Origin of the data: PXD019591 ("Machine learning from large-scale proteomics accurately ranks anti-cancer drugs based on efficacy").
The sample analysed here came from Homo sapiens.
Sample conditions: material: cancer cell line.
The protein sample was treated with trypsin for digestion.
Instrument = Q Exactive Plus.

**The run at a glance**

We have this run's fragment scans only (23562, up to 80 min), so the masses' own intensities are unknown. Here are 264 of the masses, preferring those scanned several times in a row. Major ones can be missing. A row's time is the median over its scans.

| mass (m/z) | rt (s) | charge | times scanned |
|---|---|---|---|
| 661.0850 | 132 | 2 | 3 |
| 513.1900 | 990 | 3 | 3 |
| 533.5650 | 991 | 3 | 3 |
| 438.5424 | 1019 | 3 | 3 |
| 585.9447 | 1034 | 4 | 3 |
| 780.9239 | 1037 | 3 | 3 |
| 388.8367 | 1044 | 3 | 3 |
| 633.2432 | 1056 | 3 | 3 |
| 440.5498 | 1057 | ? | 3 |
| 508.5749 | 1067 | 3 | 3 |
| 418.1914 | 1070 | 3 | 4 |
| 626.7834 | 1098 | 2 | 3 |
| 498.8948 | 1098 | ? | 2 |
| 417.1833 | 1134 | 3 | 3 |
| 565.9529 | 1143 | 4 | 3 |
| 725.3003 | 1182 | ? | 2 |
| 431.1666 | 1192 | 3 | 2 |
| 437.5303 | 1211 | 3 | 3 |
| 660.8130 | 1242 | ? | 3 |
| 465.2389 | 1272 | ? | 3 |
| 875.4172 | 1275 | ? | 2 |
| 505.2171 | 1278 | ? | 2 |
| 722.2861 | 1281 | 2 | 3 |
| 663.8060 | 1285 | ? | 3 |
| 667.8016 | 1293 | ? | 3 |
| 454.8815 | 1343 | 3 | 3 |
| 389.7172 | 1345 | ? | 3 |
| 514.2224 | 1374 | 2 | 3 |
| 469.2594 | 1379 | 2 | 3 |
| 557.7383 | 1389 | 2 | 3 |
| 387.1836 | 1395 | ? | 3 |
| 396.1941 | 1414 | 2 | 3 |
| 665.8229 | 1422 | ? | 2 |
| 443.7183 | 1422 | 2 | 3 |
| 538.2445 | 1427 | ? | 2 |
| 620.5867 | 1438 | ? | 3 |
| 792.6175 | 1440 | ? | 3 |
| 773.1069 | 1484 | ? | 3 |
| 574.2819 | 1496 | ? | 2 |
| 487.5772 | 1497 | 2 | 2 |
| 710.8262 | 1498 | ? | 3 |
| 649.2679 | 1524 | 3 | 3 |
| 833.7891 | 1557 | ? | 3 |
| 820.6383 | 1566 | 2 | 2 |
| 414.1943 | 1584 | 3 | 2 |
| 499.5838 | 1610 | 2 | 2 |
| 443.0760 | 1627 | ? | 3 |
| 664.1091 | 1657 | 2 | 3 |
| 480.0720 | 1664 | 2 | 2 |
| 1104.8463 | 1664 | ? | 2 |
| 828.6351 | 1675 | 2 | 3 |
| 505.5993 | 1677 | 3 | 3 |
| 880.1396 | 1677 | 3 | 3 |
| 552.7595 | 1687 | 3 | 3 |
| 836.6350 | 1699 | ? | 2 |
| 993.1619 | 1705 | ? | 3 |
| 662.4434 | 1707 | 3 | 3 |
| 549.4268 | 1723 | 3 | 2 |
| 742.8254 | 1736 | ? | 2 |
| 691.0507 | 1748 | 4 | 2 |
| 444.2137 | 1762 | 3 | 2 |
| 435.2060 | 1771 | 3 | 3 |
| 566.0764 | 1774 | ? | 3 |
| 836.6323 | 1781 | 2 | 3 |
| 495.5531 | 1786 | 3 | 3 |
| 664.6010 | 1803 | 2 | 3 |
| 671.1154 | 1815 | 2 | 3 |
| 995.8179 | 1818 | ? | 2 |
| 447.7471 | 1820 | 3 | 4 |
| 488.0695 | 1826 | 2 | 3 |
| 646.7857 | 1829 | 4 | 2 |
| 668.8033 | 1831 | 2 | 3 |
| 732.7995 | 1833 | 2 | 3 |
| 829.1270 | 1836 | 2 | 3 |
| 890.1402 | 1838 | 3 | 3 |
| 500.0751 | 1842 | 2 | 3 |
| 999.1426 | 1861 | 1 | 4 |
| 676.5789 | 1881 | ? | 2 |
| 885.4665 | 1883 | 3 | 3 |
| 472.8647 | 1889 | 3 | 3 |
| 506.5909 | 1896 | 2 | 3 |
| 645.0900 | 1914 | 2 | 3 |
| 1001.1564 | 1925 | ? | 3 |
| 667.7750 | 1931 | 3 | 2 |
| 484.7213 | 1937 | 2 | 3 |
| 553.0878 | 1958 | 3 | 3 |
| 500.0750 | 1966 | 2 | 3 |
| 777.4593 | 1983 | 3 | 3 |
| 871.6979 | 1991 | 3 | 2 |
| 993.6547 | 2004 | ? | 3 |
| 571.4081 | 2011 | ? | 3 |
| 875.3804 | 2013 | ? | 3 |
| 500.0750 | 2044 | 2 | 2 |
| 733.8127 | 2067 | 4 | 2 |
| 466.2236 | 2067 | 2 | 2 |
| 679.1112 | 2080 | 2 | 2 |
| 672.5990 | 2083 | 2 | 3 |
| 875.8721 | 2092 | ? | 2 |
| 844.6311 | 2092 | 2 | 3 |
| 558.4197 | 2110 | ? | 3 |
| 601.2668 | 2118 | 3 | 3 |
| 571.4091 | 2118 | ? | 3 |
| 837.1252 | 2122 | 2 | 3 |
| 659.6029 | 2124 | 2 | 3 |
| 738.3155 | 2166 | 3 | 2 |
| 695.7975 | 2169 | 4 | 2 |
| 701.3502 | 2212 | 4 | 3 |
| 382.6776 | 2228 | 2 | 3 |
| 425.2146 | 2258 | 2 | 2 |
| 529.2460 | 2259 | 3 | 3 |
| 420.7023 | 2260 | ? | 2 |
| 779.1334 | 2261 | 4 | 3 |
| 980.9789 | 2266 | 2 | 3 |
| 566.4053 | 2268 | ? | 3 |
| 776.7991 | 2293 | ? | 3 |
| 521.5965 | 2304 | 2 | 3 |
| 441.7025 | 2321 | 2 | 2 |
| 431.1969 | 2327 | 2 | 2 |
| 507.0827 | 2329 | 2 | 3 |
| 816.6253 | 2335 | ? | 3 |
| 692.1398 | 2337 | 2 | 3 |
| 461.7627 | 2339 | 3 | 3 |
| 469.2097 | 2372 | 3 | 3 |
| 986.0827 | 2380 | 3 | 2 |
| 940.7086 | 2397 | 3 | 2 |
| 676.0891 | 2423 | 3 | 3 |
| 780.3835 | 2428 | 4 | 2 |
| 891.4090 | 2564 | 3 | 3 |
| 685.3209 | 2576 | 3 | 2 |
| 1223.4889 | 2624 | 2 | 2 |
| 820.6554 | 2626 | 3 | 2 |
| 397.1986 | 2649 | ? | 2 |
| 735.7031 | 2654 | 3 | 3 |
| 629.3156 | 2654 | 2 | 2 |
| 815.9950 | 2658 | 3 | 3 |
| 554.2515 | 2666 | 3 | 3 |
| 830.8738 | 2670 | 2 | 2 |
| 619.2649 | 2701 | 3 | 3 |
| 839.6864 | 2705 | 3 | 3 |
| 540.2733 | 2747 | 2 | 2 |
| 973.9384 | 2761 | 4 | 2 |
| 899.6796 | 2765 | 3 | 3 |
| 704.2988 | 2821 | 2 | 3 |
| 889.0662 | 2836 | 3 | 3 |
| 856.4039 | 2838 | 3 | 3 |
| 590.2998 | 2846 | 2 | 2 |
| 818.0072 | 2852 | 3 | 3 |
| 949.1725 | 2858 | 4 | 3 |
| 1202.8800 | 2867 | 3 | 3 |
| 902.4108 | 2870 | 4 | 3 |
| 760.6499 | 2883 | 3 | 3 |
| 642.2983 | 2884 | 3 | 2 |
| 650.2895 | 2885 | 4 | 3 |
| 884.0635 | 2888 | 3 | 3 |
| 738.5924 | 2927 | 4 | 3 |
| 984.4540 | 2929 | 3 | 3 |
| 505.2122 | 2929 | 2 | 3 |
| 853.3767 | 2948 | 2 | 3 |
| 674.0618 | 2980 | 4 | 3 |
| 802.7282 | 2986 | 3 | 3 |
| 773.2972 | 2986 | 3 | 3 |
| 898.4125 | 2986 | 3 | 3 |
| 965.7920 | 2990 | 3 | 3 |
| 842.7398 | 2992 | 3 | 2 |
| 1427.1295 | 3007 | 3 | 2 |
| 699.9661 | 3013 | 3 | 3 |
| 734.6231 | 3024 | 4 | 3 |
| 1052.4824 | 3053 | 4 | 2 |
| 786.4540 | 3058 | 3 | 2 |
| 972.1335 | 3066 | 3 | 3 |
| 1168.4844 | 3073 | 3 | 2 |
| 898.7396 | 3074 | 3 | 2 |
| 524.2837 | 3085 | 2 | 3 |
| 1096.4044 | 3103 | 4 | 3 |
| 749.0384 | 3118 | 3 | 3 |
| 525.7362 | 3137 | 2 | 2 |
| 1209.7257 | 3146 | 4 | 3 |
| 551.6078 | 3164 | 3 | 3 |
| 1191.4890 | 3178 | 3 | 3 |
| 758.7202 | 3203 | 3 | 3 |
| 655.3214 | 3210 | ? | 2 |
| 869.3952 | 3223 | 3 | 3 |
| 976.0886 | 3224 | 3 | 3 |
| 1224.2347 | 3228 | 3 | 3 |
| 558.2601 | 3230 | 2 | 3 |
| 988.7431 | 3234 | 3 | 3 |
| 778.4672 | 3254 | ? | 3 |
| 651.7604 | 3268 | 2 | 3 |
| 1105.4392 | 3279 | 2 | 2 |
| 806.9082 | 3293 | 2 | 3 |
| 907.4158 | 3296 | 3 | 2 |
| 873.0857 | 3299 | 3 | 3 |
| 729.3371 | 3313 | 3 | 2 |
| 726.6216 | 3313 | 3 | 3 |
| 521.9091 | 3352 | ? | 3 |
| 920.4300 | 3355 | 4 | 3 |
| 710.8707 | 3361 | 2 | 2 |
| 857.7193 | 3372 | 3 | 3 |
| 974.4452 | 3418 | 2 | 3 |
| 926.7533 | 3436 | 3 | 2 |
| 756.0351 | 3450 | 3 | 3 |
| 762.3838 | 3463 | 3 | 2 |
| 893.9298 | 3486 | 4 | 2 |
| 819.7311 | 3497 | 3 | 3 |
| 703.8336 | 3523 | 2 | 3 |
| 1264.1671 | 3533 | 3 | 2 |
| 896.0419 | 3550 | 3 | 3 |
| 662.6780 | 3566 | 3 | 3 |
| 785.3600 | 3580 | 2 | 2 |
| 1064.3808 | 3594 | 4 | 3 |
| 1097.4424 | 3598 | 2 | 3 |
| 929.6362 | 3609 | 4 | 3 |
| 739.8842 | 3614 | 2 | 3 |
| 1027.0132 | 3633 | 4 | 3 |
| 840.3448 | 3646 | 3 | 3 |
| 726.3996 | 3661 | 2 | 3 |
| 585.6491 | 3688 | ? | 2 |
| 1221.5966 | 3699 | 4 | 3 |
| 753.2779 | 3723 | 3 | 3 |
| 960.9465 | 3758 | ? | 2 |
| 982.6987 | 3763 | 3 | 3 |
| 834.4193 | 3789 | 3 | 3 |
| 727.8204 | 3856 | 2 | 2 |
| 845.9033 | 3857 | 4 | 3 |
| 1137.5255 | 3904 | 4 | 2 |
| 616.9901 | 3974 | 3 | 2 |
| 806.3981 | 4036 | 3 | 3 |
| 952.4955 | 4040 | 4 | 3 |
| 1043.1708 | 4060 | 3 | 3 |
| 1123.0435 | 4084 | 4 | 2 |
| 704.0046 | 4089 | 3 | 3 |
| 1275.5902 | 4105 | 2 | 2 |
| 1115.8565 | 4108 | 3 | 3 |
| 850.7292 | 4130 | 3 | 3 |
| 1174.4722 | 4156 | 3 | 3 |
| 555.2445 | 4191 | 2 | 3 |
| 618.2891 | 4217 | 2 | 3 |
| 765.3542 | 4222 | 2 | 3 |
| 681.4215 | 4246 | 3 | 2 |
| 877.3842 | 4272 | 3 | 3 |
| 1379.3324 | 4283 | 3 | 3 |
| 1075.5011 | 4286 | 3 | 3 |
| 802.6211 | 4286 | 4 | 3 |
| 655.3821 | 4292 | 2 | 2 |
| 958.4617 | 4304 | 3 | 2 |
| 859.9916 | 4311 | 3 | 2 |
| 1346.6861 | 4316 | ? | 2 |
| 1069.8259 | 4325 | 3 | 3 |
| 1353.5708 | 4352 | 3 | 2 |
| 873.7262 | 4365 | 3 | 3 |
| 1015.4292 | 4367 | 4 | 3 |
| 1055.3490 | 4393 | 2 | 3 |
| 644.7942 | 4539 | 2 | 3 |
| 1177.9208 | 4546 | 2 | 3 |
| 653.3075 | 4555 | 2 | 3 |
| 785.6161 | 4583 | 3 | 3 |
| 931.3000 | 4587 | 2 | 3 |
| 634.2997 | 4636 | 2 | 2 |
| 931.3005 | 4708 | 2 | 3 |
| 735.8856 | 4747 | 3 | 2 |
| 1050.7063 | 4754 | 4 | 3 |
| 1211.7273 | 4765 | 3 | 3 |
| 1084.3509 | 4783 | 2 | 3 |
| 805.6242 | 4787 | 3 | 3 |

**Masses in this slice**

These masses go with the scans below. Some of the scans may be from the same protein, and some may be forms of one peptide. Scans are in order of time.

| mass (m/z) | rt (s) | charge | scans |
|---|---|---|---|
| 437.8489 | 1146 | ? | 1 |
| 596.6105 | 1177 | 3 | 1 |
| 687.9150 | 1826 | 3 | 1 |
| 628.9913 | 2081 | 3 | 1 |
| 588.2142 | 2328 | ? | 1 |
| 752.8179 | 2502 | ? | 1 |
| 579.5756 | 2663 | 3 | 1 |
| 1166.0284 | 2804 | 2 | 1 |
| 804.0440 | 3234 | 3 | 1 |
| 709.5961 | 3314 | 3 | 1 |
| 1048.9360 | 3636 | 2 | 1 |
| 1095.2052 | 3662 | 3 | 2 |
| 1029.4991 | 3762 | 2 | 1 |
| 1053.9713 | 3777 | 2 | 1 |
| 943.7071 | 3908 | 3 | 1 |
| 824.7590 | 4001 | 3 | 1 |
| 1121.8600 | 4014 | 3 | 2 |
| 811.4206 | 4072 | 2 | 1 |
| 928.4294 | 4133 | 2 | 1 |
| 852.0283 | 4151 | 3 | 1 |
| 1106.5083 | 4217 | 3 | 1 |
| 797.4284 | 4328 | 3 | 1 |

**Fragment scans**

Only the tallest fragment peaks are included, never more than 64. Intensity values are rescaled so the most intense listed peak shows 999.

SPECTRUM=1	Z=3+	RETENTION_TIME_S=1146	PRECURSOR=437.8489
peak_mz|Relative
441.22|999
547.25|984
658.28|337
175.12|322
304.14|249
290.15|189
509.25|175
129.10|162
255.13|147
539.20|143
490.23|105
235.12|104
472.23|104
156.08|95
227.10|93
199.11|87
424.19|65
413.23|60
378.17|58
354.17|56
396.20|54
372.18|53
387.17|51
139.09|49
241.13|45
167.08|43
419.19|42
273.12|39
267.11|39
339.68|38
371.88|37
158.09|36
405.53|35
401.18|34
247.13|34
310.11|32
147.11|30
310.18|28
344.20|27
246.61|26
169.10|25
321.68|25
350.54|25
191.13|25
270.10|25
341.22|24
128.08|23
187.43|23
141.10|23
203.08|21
Peak annotations: {"175.12": "y1", "290.15": "y2", "419.19": "y3", "490.23": "y4", "547.25": "y5", "387.17": "y7++", "539.20": "b4", "270.10": "b4++", "158.09": "y1-NH3", "273.12": "y2-NH3", "401.18": "y3-H2O", "658.28": "y6-H2O", "378.17": "y7-H2O++", "241.13": "b2-NH3", "441.22": "b4-H3PO4", "310.11": "b5-NH3++", "199.11": "int. PE-CO", "227.10": "int. PE"}
Interpretation: TRS[Phospho]NPEGAEDR
Estimated probability: 0.80
Close rivals: T[Phospho]RSNPEGAEDR [0.15]
Too few site-determining ions to place the modification firmly.
Source protein: BRISC and BRCA1-A complex member 1 (BABAM1, Q9NWV8)

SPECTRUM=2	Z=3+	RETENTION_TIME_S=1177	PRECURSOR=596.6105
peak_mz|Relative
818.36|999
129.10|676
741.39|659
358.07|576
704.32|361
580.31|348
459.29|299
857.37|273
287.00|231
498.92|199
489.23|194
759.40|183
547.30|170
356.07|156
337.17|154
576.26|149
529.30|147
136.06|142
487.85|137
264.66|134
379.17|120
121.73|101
Peak annotations: {"459.29": "y4", "857.37": "y8", "489.23": "b5", "576.26": "b6", "704.32": "b7", "818.36": "b8", "129.10": "y1-H2O", "264.66": "y5-H3PO4++", "759.40": "y8-H3PO4"}
Interpretation: KSTGDSQNLGSSS[Phospho]PSKK
Estimated probability: 0.75
Close rivals: KSTGDSQNLGSS[Phospho]SPSKK [0.10]; something unlisted [0.15]
Too few site-determining ions to place the modification firmly.
Source protein: Growth arrest-specific protein 7 (GAS7, O60861)

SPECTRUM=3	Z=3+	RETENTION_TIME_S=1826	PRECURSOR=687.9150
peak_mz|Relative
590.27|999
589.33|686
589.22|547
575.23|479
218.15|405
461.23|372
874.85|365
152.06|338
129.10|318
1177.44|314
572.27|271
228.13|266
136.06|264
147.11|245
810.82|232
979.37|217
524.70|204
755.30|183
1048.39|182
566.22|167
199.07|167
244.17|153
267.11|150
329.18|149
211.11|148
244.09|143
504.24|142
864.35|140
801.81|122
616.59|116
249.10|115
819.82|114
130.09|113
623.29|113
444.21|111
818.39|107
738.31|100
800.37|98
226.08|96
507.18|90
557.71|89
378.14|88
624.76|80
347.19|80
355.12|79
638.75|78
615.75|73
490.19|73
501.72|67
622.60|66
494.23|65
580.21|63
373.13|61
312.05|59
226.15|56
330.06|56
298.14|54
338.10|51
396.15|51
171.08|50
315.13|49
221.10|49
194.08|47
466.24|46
Peak annotations: {"147.11": "y1", "218.15": "y2", "347.19": "y3", "461.23": "y4", "590.27": "y5", "818.39": "y7", "228.13": "b2", "494.23": "b4", "623.29": "b5", "738.31": "b6", "129.10": "y1-H2O", "130.09": "y1-NH3", "444.21": "y4-NH3", "572.27": "y5-H2O", "800.37": "y7-H2O", "501.72": "y9-H3PO4++", "211.11": "b2-NH3", "864.35": "b8-H3PO4", "979.37": "b9-H3PO4", "490.19": "b9-H3PO4++", "329.18": "a3", "466.24": "a4", "315.13": "int. NEA", "355.12": "int. ENE-H2O", "373.13": "int. ENE", "378.14": "int. EHE-H2O", "396.15": "int. EHE"}
Interpretation: VQEHEDS[Phospho]GDS[Phospho]EVENEAK
Estimated probability: 0.99
Close rivals: none
Source protein: U3 small nucleolar RNA-associated protein 18 homolog (UTP18, Q9Y5J1)

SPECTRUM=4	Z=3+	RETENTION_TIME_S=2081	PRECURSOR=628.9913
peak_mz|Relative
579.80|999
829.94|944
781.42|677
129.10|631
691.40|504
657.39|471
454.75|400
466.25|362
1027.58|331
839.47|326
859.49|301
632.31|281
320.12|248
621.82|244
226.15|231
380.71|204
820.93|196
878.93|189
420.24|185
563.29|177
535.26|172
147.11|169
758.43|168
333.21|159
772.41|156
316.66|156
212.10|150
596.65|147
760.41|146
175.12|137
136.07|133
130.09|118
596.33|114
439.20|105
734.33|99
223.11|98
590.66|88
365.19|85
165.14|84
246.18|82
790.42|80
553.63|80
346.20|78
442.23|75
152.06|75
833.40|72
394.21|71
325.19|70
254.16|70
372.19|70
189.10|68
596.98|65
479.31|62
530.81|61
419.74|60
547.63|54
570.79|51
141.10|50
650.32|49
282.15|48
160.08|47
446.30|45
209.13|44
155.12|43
Peak annotations: {"147.11": "y1", "246.18": "y2", "333.21": "y3", "446.30": "y4", "657.39": "y6", "758.43": "y7", "859.49": "y8", "1027.58": "y10", "878.93": "y16++", "226.15": "b2", "479.31": "b4", "691.40": "b6", "346.20": "b6++", "129.10": "y1-H2O", "130.09": "y1-NH3", "781.42": "y15-H3PO4++", "829.94": "y16-H3PO4++", "209.13": "b2-NH3", "760.41": "b7-H3PO4", "380.71": "b7-H3PO4++", "820.93": "b16-H3PO4++", "596.33": "precursor-H3PO4+++", "212.10": "int. PN", "254.16": "int. PR", "325.19": "int. PNI", "563.29": "int. PPRPD"}
Interpretation: KPPRPDS[Phospho]PATTPNISVK
Estimated probability: 0.99
Close rivals: none
Source protein: ETS-related transcription factor Elf-1 (ELF1, P32519)

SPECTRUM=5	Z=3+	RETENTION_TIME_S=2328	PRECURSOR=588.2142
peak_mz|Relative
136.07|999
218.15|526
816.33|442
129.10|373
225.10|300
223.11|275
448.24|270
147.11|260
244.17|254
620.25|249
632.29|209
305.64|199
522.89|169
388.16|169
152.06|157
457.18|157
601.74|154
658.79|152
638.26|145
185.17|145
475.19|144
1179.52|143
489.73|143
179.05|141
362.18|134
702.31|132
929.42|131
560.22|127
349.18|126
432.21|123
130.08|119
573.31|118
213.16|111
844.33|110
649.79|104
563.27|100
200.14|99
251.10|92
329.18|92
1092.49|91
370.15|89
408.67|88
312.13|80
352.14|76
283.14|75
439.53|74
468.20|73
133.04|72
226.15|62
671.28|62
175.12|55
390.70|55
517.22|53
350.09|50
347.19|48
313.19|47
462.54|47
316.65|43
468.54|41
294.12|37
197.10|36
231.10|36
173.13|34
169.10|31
Peak annotations: {"147.11": "y1", "218.15": "y2", "347.19": "y3", "448.24": "y4", "563.27": "y5", "251.10": "b2", "388.16": "b3", "475.19": "b4", "638.26": "b5", "129.10": "y1-H2O", "130.08": "y1-NH3", "200.14": "y2-H2O", "329.18": "y3-H2O", "632.29": "y6-H3PO4", "316.65": "y6-H3PO4++", "370.15": "b3-H2O", "457.18": "b4-H2O", "620.25": "b5-H2O", "468.20": "b8-H3PO4++", "223.11": "a2", "197.10": "int. SH-CO", "225.10": "int. SH", "231.10": "int. TE", "294.12": "int. SHS-H2O", "312.13": "int. SHS", "136.07": "Imm-Y"}
Interpretation: YSHSYLS[Phospho]DS[Phospho]DTEAK
Estimated probability: 0.99
Close rivals: none
Source protein: Unconventional myosin-XVIIIa (MYO18A, Q92614)

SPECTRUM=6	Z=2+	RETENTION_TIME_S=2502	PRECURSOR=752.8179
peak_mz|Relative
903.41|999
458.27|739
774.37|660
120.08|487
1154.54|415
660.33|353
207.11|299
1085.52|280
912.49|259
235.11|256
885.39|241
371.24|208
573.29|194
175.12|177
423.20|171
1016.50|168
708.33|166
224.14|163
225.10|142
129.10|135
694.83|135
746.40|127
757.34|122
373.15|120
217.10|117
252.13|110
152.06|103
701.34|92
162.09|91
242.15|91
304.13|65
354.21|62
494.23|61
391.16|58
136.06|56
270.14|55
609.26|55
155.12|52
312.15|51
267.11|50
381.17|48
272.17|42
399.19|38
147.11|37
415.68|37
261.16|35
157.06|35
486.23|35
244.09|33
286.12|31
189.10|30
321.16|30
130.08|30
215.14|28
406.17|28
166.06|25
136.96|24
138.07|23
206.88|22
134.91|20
Peak annotations: {"175.12": "y1", "371.24": "y3", "458.27": "y4", "573.29": "y5", "660.33": "y6", "774.37": "y7", "903.41": "y8", "1016.50": "y9", "235.11": "b2", "354.21": "y3-NH3", "757.34": "y7-NH3", "885.39": "y8-H2O", "1085.52": "y10-H3PO4", "217.10": "b2-H2O", "304.13": "b3-H2O", "391.16": "b4-H3PO4", "207.11": "a2", "244.09": "int. EN", "120.08": "Imm-F"}
Interpretation: FSSS[Phospho]IENSDSPVR
Estimated probability: 0.90
Close rivals: FSS[Phospho]SIENSDSPVR [0.10]
Too few site-determining ions to place the modification firmly.
Source protein: Supervillin (SVIL, O95425)

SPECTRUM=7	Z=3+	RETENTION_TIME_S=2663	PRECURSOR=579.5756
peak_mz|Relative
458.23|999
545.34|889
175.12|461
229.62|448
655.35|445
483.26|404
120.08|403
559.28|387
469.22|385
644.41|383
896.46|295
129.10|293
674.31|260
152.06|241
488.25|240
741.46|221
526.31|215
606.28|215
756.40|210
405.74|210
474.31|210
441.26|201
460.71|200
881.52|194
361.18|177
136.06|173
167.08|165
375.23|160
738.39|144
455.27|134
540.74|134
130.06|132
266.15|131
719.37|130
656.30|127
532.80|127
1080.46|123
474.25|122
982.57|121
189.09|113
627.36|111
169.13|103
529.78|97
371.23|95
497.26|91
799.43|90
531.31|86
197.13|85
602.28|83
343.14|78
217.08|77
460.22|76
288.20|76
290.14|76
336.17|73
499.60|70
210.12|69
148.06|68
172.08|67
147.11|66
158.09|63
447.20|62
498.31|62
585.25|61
Peak annotations: {"175.12": "y1", "290.14": "y2", "361.18": "y3", "458.23": "y4", "229.62": "y4++", "559.28": "y5", "674.31": "y6", "602.28": "b5", "158.09": "y1-NH3", "656.30": "y6-H2O", "585.25": "b5-NH3", "1080.46": "b9-H3PO4", "540.74": "b9-H3PO4++", "120.08": "Imm-F"}
Interpretation: KSEQEFS[Phospho]FDTPADR
Estimated probability: 0.99
Close rivals: none
Source protein: Protein SCAF11 (SCAF11, Q99590)

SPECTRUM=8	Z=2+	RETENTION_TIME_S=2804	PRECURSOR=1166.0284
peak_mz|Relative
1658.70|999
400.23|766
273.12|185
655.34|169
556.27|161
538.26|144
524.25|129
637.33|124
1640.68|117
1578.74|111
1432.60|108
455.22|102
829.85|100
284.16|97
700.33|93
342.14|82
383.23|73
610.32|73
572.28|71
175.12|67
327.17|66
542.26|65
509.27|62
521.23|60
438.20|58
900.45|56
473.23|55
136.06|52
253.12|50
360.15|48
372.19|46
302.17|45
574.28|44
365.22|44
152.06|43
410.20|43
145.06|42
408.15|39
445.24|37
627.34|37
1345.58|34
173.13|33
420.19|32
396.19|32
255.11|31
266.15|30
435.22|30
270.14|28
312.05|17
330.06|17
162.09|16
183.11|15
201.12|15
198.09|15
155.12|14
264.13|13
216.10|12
Peak annotations: {"175.12": "y1", "400.23": "y3", "572.28": "y5", "700.33": "y6", "900.45": "y8", "1345.58": "y11", "1432.60": "y12", "1658.70": "y14", "829.85": "y14++", "145.06": "b2", "273.12": "b3", "360.15": "b4", "473.23": "b5", "574.28": "b6", "1640.68": "y14-H2O", "255.11": "b3-H2O", "342.14": "b4-H2O", "455.22": "b5-H2O", "556.27": "b6-H2O", "655.34": "b7-H2O", "445.24": "a5", "173.13": "int. SL-CO", "183.11": "int. SL-H2O", "198.09": "int. QS-H2O", "201.12": "int. SL", "216.10": "int. QS", "284.16": "int. SLT-H2O", "302.17": "int. SLT"}
Interpretation: SGQSLTVPESTY[Phospho]TSIQGDPQR
Estimated probability: 0.95
Close rivals: none
Source protein: Phosphoprotein associated with glycosphingolipid-enriched microdomains 1 (PAG1, Q9NWQ8)

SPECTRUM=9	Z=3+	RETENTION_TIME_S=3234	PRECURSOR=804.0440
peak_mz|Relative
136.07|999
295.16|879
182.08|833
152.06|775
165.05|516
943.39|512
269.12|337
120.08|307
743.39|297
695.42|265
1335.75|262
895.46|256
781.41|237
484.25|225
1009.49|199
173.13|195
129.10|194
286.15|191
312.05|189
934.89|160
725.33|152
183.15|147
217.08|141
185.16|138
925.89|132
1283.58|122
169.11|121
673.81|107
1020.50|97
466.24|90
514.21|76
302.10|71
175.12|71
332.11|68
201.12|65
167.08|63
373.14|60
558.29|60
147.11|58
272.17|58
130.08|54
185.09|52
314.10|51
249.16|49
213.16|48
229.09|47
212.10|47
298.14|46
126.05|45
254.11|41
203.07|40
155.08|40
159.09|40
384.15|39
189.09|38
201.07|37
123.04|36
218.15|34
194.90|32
Peak annotations: -
Interpretation: no confident match

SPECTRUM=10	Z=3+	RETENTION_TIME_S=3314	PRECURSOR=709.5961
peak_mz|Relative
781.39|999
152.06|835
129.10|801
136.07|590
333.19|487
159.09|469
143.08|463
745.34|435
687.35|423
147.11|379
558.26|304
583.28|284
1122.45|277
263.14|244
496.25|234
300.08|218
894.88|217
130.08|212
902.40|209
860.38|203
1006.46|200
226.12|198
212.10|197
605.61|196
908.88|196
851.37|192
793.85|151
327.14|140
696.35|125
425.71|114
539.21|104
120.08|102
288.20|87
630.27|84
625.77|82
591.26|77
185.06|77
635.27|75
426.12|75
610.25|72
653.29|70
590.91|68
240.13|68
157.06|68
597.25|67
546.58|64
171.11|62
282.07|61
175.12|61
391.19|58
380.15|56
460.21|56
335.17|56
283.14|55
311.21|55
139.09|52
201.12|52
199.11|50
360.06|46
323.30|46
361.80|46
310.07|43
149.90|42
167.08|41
Peak annotations: {"147.11": "y1", "333.19": "y2", "496.25": "y3", "583.28": "y4", "781.39": "y6", "391.19": "y6++", "1122.45": "y9", "625.77": "y10++", "143.08": "b2", "129.10": "y1-H2O", "130.08": "y1-NH3", "283.14": "y4-H2O++", "425.71": "y7-H3PO4++", "745.34": "y13-H3PO4++", "212.10": "b3-H3PO4", "171.11": "int. PT-CO", "199.11": "int. PT", "159.09": "Imm-W"}
Interpretation: AAS[Phospho]DDGS[Phospho]LKSSS[Phospho]PTSYWK
Estimated probability: 0.80
Close rivals: AAS[Phospho]DDGS[Phospho]LKS[Phospho]SSPTSYWK [0.05]; AAS[Phospho]DDGS[Phospho]LKSS[Phospho]SPTSYWK [0.05]
Too few site-determining ions to place the modification firmly.
Source protein: Unconventional myosin-XVIIIa (MYO18A, Q92614)

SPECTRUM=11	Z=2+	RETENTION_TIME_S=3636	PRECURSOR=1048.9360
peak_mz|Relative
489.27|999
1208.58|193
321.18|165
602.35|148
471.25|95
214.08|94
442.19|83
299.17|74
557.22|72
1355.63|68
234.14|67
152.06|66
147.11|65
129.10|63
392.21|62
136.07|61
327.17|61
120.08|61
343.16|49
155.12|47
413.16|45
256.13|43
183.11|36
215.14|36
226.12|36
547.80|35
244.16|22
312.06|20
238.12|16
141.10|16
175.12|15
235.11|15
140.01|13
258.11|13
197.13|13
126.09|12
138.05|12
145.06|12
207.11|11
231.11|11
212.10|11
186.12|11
Peak annotations: {"147.11": "y1", "234.14": "y2", "321.18": "y3", "392.21": "y4", "489.27": "y5", "602.35": "y6", "1208.58": "y11", "1355.63": "y12", "145.06": "b2", "312.06": "b3", "129.10": "y1-H2O", "471.25": "y5-H2O", "214.08": "b3-H3PO4", "327.17": "b4-H3PO4", "442.19": "b5-H3PO4", "557.22": "b6-H3PO4", "207.11": "int. SF-CO", "235.11": "int. SF", "238.12": "int. PAS-H2O", "256.13": "int. PAS", "258.11": "int. QE", "343.16": "int. PASS", "120.08": "Imm-F"}
Interpretation: SGS[Phospho]LDDSFSDFQELPASSK
Estimated probability: 0.90
Close rivals: S[Phospho]GSLDDSFSDFQELPASSK [0.05]
Too few site-determining ions to place the modification firmly.
Source protein: Synergin gamma (SYNRG, Q9UMZ2)

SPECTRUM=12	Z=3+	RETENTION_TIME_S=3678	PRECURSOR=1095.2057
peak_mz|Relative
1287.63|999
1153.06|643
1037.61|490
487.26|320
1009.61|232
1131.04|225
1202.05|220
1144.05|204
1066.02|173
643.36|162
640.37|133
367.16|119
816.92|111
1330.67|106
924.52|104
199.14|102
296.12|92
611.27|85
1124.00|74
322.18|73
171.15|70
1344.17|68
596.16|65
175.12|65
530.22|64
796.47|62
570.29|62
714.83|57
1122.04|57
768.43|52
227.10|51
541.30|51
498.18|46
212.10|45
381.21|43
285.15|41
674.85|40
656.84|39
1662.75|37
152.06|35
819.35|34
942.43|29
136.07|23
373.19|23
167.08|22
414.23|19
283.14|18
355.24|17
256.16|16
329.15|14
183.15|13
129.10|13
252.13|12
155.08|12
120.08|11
Peak annotations: {"175.12": "y1", "487.26": "y5", "714.83": "y14++", "1124.00": "y22++", "640.37": "b6", "796.47": "b8", "924.52": "b9", "1037.61": "b10", "373.19": "y4-NH3", "570.29": "y6-H3PO4", "1330.67": "y14-H3PO4", "120.08": "b2-NH3++", "1009.61": "a10", "212.10": "int. PGG", "252.13": "int. PPG", "285.15": "int. GVQ", "329.15": "int. GDGV", "367.16": "int. PPGD", "530.22": "int. PPGDY"}
Interpretation: RVVLGDGVQLPPGDYSTTPGGTLFSTT[Phospho]PGGTR
Estimated probability: 0.75
Close rivals: RVVLGDGVQLPPGDYSTTPGGTLFS[Phospho]TTPGGTR [0.10]; something unlisted [0.15]
Too few site-determining ions to place the modification firmly.
Source protein: Eukaryotic translation initiation factor 4E-binding protein 1 (EIF4EBP1, Q13541)

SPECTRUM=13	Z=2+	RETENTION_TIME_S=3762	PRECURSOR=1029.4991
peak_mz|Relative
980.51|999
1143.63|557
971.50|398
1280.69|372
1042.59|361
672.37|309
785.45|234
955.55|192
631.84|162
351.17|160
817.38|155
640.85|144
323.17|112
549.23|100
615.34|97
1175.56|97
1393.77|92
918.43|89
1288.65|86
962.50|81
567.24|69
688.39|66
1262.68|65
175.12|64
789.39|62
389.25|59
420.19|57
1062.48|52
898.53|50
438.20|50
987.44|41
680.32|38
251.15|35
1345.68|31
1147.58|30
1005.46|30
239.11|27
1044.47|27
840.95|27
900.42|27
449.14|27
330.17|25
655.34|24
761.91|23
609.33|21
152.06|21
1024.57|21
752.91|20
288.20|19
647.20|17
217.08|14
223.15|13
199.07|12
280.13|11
Peak annotations: {"175.12": "y1", "288.20": "y2", "389.25": "y3", "615.34": "y5", "672.37": "y6", "785.45": "y7", "898.53": "y8", "955.55": "y9", "1042.59": "y10", "1143.63": "y11", "1280.69": "y12", "640.85": "y12++", "1393.77": "y13", "761.91": "y14++", "840.95": "y16++", "449.14": "b4", "655.34": "y6-NH3", "1024.57": "y10-H2O", "1262.68": "y12-H2O", "631.84": "y12-H2O++", "688.39": "y13-H2O++", "752.91": "y14-H2O++", "280.13": "b3-H3PO4", "351.17": "b4-H3PO4", "438.20": "b5-H3PO4", "567.24": "b6-H3PO4", "647.20": "b6-H2O", "680.32": "b7-H3PO4", "817.38": "b8-H3PO4", "918.43": "b9-H3PO4", "1005.46": "b10-H3PO4", "1062.48": "b11-H3PO4", "1175.56": "b12-H3PO4", "1288.65": "b13-H3PO4", "1345.68": "b14-H3PO4", "980.51": "precursor-H3PO4++", "199.07": "int. SE-H2O", "217.08": "int. SE", "223.15": "int. LH-CO", "239.11": "int. HT", "251.15": "int. LH", "330.17": "int. SEL"}
Interpretation: [Gln->pyro-Glu]-QVS[Phospho]ASELHTSGILGPETLR
Estimated probability: 0.98
Close rivals: none
Source protein: Epiplakin (EPPK1, P58107)

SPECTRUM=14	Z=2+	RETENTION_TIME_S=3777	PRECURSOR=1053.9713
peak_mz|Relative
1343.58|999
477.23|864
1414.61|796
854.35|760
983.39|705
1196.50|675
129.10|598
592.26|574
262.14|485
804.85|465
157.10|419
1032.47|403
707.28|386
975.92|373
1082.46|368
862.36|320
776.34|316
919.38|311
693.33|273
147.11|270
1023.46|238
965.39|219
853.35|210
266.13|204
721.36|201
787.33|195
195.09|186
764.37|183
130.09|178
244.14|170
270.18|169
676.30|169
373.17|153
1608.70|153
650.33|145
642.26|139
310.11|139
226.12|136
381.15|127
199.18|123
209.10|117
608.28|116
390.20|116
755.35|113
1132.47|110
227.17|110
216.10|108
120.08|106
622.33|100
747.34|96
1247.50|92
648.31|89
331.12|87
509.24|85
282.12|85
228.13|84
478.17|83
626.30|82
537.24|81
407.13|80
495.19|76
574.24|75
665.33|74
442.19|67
Peak annotations: {"147.11": "y1", "262.14": "y2", "693.33": "y6", "764.37": "y7", "592.26": "b5", "1343.58": "b11", "1414.61": "b12", "129.10": "y1-H2O", "130.09": "y1-NH3", "676.30": "y6-NH3", "747.34": "y7-NH3", "574.24": "b5-H2O", "120.08": "Imm-F"}
Interpretation: GLC[Carbamidomethyl]FNPM[Oxidation]KS[Phospho]VLASASWDK
Estimated probability: 0.45
Close rivals: something unlisted [0.55]
Source protein: Periodic tryptophan protein 2 homolog (PWP2, Q15269), if the peptide is right

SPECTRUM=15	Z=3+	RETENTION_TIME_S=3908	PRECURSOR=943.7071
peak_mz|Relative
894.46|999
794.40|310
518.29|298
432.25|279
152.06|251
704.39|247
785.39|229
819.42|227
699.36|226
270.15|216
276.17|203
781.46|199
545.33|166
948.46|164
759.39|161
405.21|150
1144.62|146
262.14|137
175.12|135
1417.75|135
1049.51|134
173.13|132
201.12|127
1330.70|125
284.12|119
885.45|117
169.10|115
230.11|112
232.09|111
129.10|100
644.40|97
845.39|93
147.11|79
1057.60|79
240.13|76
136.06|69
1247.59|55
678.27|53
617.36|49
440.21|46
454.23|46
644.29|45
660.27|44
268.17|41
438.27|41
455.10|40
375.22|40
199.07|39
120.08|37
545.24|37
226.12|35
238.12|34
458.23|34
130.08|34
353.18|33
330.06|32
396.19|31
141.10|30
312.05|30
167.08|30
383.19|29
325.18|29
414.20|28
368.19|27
Peak annotations: {"175.12": "y1", "276.17": "y2", "405.21": "y3", "518.29": "y4", "617.36": "y5", "704.39": "y6", "819.42": "y7", "948.46": "y8", "1049.51": "y9", "232.09": "b3", "678.27": "b7", "1247.59": "y11-H3PO4", "545.24": "b6-H2O", "660.27": "b7-H2O", "268.17": "int. PAV", "284.12": "int. DPA", "383.19": "int. DPAV", "454.23": "int. PAVAD"}
Interpretation: SGSMSLDPAVADGS[Phospho]ES[Phospho]ETEDSVLETR
Estimated probability: 0.65
Close rivals: SGSMS[Phospho]LDPAVADGSES[Phospho]ETEDSVLETR [0.15]; something unlisted [0.20]
Too few site-determining ions to place the modification firmly.
Source protein: Ecotropic viral integration site 5 protein homolog (EVI5, O60447)

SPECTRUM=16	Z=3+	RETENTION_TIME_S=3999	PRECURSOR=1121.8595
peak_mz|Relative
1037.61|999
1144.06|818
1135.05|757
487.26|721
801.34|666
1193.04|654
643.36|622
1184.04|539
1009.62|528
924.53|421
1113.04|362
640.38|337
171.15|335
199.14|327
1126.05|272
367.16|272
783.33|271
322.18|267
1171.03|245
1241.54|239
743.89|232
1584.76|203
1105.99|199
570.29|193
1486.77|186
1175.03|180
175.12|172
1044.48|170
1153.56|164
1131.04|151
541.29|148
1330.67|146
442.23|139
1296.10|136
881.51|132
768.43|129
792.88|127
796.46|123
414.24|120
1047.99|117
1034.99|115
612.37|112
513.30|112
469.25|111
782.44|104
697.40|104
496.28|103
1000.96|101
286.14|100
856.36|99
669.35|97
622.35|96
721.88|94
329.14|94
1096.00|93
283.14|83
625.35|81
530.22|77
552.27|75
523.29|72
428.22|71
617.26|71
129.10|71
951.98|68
Peak annotations: {"175.12": "y1", "487.26": "y5", "856.36": "y8", "640.38": "b6", "697.40": "b7", "796.46": "b8", "924.53": "b9", "1037.61": "b10", "469.25": "y5-H2O", "1330.67": "y14-H3PO4", "1009.62": "a10", "329.14": "int. GDGV", "367.16": "int. PPGD", "530.22": "int. PPGDY", "617.26": "int. PPGDYS"}
Interpretation: RVVLGDGVQLPPGDYSTT[Phospho]PGGTLFSTT[Phospho]PGGTR
Estimated probability: 0.25
Close rivals: RVVLGDGVQLPPGDY[Phospho]STTPGGTLFSTT[Phospho]PGGTR [0.25]; RVVLGDGVQLPPGDYS[Phospho]TTPGGTLFSTT[Phospho]PGGTR [0.10]; RVVLGDGVQLPPGDYST[Phospho]TPGGTLFSTT[Phospho]PGGTR [0.05]; something unlisted [0.35]
Too few site-determining ions to place the modification firmly.
Source protein: Eukaryotic translation initiation factor 4E-binding protein 1 (EIF4EBP1, Q13541), if the peptide is right

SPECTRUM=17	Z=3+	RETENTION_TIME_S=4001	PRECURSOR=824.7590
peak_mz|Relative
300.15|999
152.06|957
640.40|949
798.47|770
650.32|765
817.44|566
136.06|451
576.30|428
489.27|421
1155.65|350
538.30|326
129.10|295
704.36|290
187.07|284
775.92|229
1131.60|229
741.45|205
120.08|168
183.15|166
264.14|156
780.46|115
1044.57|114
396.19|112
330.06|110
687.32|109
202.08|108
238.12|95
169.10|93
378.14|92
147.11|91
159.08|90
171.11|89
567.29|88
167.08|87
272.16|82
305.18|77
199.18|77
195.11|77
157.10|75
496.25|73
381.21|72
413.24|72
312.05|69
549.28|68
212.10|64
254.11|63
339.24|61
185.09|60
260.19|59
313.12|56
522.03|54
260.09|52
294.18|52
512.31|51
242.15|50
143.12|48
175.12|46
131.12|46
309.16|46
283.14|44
Peak annotations: {"147.11": "y1", "260.19": "y2", "640.40": "y6", "741.45": "y7", "798.47": "y8", "187.07": "b2", "300.15": "b3", "413.24": "b4", "129.10": "y1-H2O", "780.46": "y8-H2O", "159.08": "a2", "272.16": "a3", "202.08": "int. GGS", "378.14": "int. PIS[Phospho]", "381.21": "int. PPSV"}
Interpretation: GELIPIS[Phospho]PSTEVGGSGIGTPPSVLK
Estimated probability: 0.40
Close rivals: GELIPISPSTEVGGS[Phospho]GIGTPPSVLK [0.35]; GELIPISPS[Phospho]TEVGGSGIGTPPSVLK [0.10]; something unlisted [0.15]
Too few site-determining ions to place the modification firmly.
Source protein: Myb-related protein B (MYBL2, P10244)

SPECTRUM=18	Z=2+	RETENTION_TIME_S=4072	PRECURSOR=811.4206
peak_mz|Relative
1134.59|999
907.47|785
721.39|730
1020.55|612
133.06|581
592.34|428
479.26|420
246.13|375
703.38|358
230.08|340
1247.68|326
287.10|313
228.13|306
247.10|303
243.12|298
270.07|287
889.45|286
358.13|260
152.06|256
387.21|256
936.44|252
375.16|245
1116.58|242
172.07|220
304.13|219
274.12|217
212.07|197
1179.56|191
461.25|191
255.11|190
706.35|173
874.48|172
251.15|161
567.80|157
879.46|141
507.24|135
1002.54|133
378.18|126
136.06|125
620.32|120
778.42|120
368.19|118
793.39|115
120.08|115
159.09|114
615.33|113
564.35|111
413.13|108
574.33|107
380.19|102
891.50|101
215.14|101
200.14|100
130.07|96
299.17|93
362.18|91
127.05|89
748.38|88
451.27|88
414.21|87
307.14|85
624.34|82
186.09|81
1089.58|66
Peak annotations: {"133.06": "y1", "247.10": "y2", "304.13": "y3", "375.16": "y4", "479.26": "b4", "592.34": "b5", "721.39": "b6", "907.47": "b7", "1020.55": "b8", "1134.59": "b9", "567.80": "b9++", "1247.68": "b10", "624.34": "b10++", "230.08": "y2-NH3", "287.10": "y3-NH3", "358.13": "y4-NH3", "461.25": "b4-H2O", "574.33": "b5-H2O", "703.38": "b6-H2O", "889.45": "b7-H2O", "1002.54": "b8-H2O", "1116.58": "b9-H2O", "615.33": "b10-H2O++", "215.14": "a2", "451.27": "a4", "564.35": "a5", "172.07": "int. GN", "200.14": "int. LN-CO", "228.13": "int. LN", "251.15": "int. HL", "299.17": "int. NLA", "362.18": "int. HLE-H2O", "380.19": "int. HLE", "414.21": "int. WLN", "159.09": "Imm-W"}
Interpretation: ELVHLEWLNLAGNN
Estimated probability: 0.95
Close rivals: none
Source protein: Centrosomal protein of 97 kDa (CEP97, Q8IW35)

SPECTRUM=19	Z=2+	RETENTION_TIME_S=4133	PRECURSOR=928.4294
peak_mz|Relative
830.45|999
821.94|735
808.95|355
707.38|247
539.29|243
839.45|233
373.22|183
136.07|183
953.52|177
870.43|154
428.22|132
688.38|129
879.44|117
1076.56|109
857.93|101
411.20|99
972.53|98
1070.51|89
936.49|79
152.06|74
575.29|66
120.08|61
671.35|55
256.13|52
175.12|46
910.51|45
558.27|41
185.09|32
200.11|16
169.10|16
Peak annotations: -
Interpretation: no peptide assigned

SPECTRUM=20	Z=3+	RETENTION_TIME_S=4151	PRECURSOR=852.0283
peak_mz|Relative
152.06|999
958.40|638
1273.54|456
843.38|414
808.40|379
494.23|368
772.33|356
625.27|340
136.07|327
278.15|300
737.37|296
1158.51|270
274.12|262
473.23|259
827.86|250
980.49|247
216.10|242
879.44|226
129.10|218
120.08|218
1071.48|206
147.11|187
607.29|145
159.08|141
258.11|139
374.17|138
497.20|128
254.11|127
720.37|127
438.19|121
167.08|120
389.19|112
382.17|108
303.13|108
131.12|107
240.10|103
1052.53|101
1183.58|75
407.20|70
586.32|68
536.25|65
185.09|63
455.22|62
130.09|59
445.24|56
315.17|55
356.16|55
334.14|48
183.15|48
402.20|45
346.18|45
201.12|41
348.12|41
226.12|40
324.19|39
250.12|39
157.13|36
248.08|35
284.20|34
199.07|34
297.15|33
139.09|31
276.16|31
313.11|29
Peak annotations: {"147.11": "y1", "278.15": "y2", "407.20": "y3", "494.23": "y4", "625.27": "y5", "772.33": "y6", "843.38": "y7", "958.40": "y8", "1071.48": "y9", "1158.51": "y10", "1273.54": "y11", "159.08": "b2", "374.17": "b4", "473.23": "b5", "586.32": "b6", "129.10": "y1-H2O", "130.09": "y1-NH3", "389.19": "y3-H2O", "827.86": "y15-H3PO4++", "356.16": "b4-H2O", "455.22": "b5-H2O", "445.24": "a5", "167.08": "int. PS-H2O", "185.09": "int. PS", "201.12": "int. LS", "216.10": "int. SQ", "297.15": "int. SQV-H2O", "303.13": "int. SSQ", "315.17": "int. SQV", "334.14": "int. DAF", "348.12": "int. MSE", "402.20": "int. SSQV", "120.08": "Imm-F"}
Interpretation: ASSQVLSES[Phospho]PSQDSLDAFMSEMK
Estimated probability: 0.90
Close rivals: ASSQVLSESPS[Phospho]QDSLDAFMSEMK [0.05]
Too few site-determining ions to place the modification firmly.
Source protein: Kanadaptin (SLC4A1AP, Q9BWU0)
Probably co-isolated: LC[Carbamidomethyl]YVALDFEQEMATAASSSSLEK, 3+, precursor 850.73. Ions: b2 274.12, y2 276.16, b4 536.25, b5 607.29, b6 720.37, y7 737.37, y8 808.40, y9 879.44, y10 980.49

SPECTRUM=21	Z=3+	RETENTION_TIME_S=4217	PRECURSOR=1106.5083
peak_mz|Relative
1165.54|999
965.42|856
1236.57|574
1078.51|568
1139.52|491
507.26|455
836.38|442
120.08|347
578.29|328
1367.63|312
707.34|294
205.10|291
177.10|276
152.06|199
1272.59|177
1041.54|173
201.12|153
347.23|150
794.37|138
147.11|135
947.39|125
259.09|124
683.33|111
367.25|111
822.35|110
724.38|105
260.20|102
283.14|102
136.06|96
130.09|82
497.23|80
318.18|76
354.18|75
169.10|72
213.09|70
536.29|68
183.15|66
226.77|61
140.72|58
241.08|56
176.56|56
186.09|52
Peak annotations: {"147.11": "y1", "260.20": "y2", "347.23": "y3", "507.26": "y4", "578.29": "y5", "707.34": "y6", "354.18": "y6++", "836.38": "y7", "965.42": "y8", "1078.51": "y9", "1165.54": "y10", "205.10": "b2", "318.18": "b3", "1139.52": "b11", "1236.57": "b12", "130.09": "y1-NH3", "1041.54": "b11-H3PO4", "177.10": "a2", "169.10": "int. PA", "186.09": "int. AN", "201.12": "int. LS", "241.08": "int. EE-H2O", "259.09": "int. EE", "283.14": "int. PAN", "367.25": "int. PLR", "120.08": "Imm-F"}
Interpretation: GFLSSGGS[Phospho]PLRPANASLEEMASLEEEAC[Carbamidomethyl]SLK
Estimated probability: 0.65
Close rivals: GFLSS[Phospho]GGSPLRPANASLEEMASLEEEAC[Carbamidomethyl]SLK [0.20]; GFLS[Phospho]SGGSPLRPANASLEEMASLEEEAC[Carbamidomethyl]SLK [0.15]
Too few site-determining ions to place the modification firmly.
Source protein: 3'-5' RNA nuclease TATDN2 (TATDN2, Q93075)

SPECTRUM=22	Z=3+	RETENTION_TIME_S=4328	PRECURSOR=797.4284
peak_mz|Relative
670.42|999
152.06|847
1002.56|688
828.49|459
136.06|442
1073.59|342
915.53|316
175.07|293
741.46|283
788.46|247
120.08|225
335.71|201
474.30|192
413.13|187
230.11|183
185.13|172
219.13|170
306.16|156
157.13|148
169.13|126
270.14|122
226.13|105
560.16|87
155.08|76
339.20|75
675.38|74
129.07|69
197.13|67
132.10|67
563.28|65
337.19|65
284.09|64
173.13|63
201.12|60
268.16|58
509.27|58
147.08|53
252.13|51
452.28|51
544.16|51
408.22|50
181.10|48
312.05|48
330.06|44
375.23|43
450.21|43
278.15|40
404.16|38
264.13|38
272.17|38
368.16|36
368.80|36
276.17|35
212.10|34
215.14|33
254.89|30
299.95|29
Peak annotations: {"276.17": "y2", "375.23": "y3", "474.30": "y4", "670.42": "y6", "335.71": "y6++", "741.46": "y7", "828.49": "y8", "915.53": "y9", "1002.56": "y10", "1073.59": "y11", "185.13": "b2", "268.16": "b3-H2O", "157.13": "a2", "147.08": "int. SS-CO", "169.13": "int. PV-CO", "173.13": "int. VT-CO", "175.07": "int. SS", "197.13": "int. PV", "201.12": "int. VT", "212.10": "int. TQ-H2O", "215.14": "int. LT", "230.11": "int. TQ", "339.20": "int. PLQ", "452.28": "int. PLQL"}
Interpretation: ALTS[Phospho]PLQLLATQASSSAPVVVTR
Estimated probability: 0.70
Close rivals: ALT[Phospho]SPLQLLATQASSSAPVVVTR [0.15]; ALTSPLQLLAT[Phospho]QASSSAPVVVTR [0.05]
Too few site-determining ions to place the modification firmly.
Source protein: Forkhead box protein K1 (FOXK1, P85037)

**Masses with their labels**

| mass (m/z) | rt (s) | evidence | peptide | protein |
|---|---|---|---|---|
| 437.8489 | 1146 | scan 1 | TRS[Phospho]NPEGAEDR (site uncertain) | BABAM1 |
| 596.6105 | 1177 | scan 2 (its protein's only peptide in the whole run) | KSTGDSQNLGSSS[Phospho]PSKK (site uncertain) | GAS7 (rests on one peptide) |
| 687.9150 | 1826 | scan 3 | VQEHEDS[Phospho]GDS[Phospho]EVENEAK | UTP18 |
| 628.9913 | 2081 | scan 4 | KPPRPDS[Phospho]PATTPNISVK | ELF1 |
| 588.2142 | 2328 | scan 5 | YSHSYLS[Phospho]DS[Phospho]DTEAK | MYO18A |
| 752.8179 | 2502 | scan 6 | FSSS[Phospho]IENSDSPVR (site uncertain) | SVIL |
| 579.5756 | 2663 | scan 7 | KSEQEFS[Phospho]FDTPADR | SCAF11 |
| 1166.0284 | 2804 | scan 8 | SGQSLTVPESTY[Phospho]TSIQGDPQR | PAG1 |
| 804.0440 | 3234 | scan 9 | unassigned | - |
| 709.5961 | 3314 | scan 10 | AAS[Phospho]DDGS[Phospho]LKSSS[Phospho]PTSYWK (site uncertain) | MYO18A |
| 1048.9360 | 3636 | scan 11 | SGS[Phospho]LDDSFSDFQELPASSK (site uncertain) | SYNRG |
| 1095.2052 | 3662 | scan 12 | RVVLGDGVQLPPGDYSTTPGGTLFSTT[Phospho]PGGTR (site uncertain) | EIF4EBP1 |
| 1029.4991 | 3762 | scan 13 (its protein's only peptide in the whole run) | [Gln->pyro-Glu]-QVS[Phospho]ASELHTSGILGPETLR | EPPK1 (rests on one peptide) |
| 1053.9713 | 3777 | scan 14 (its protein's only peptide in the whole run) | GLC[Carbamidomethyl]FNPM[Oxidation]KS[Phospho]VLASASWDK (only a guess) | PWP2, if the peptide is right (rests on one peptide) |
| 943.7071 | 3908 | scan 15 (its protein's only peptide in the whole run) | SGSMSLDPAVADGS[Phospho]ES[Phospho]ETEDSVLETR (site uncertain) | EVI5 (rests on one peptide) |
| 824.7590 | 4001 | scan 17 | GELIPIS[Phospho]PSTEVGGSGIGTPPSVLK (site uncertain) | MYBL2 |
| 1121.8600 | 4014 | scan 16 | RVVLGDGVQLPPGDYSTT[Phospho]PGGTLFSTT[Phospho]PGGTR (only a guess) | EIF4EBP1, if the peptide is right |
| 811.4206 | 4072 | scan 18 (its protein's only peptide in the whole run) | ELVHLEWLNLAGNN | CEP97 (rests on one peptide) |
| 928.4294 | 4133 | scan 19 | unassigned | - |
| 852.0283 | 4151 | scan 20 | ASSQVLSES[Phospho]PSQDSLDAFMSEMK (site uncertain) | SLC4A1AP |
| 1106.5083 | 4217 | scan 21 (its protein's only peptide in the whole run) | GFLSSGGS[Phospho]PLRPANASLEEMASLEEEAC[Carbamidomethyl]SLK (site uncertain) | TATDN2 (rests on one peptide) |
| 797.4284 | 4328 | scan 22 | ALTS[Phospho]PLQLLATQASSSAPVVVTR (site uncertain) | FOXK1 |

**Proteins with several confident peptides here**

- Scans 5 and 10: 2 peptides of Unconventional myosin-XVIIIa (MYO18A, Q92614). These scans cover residues 1996-2013 and 2035-2048 of its 2054 residues.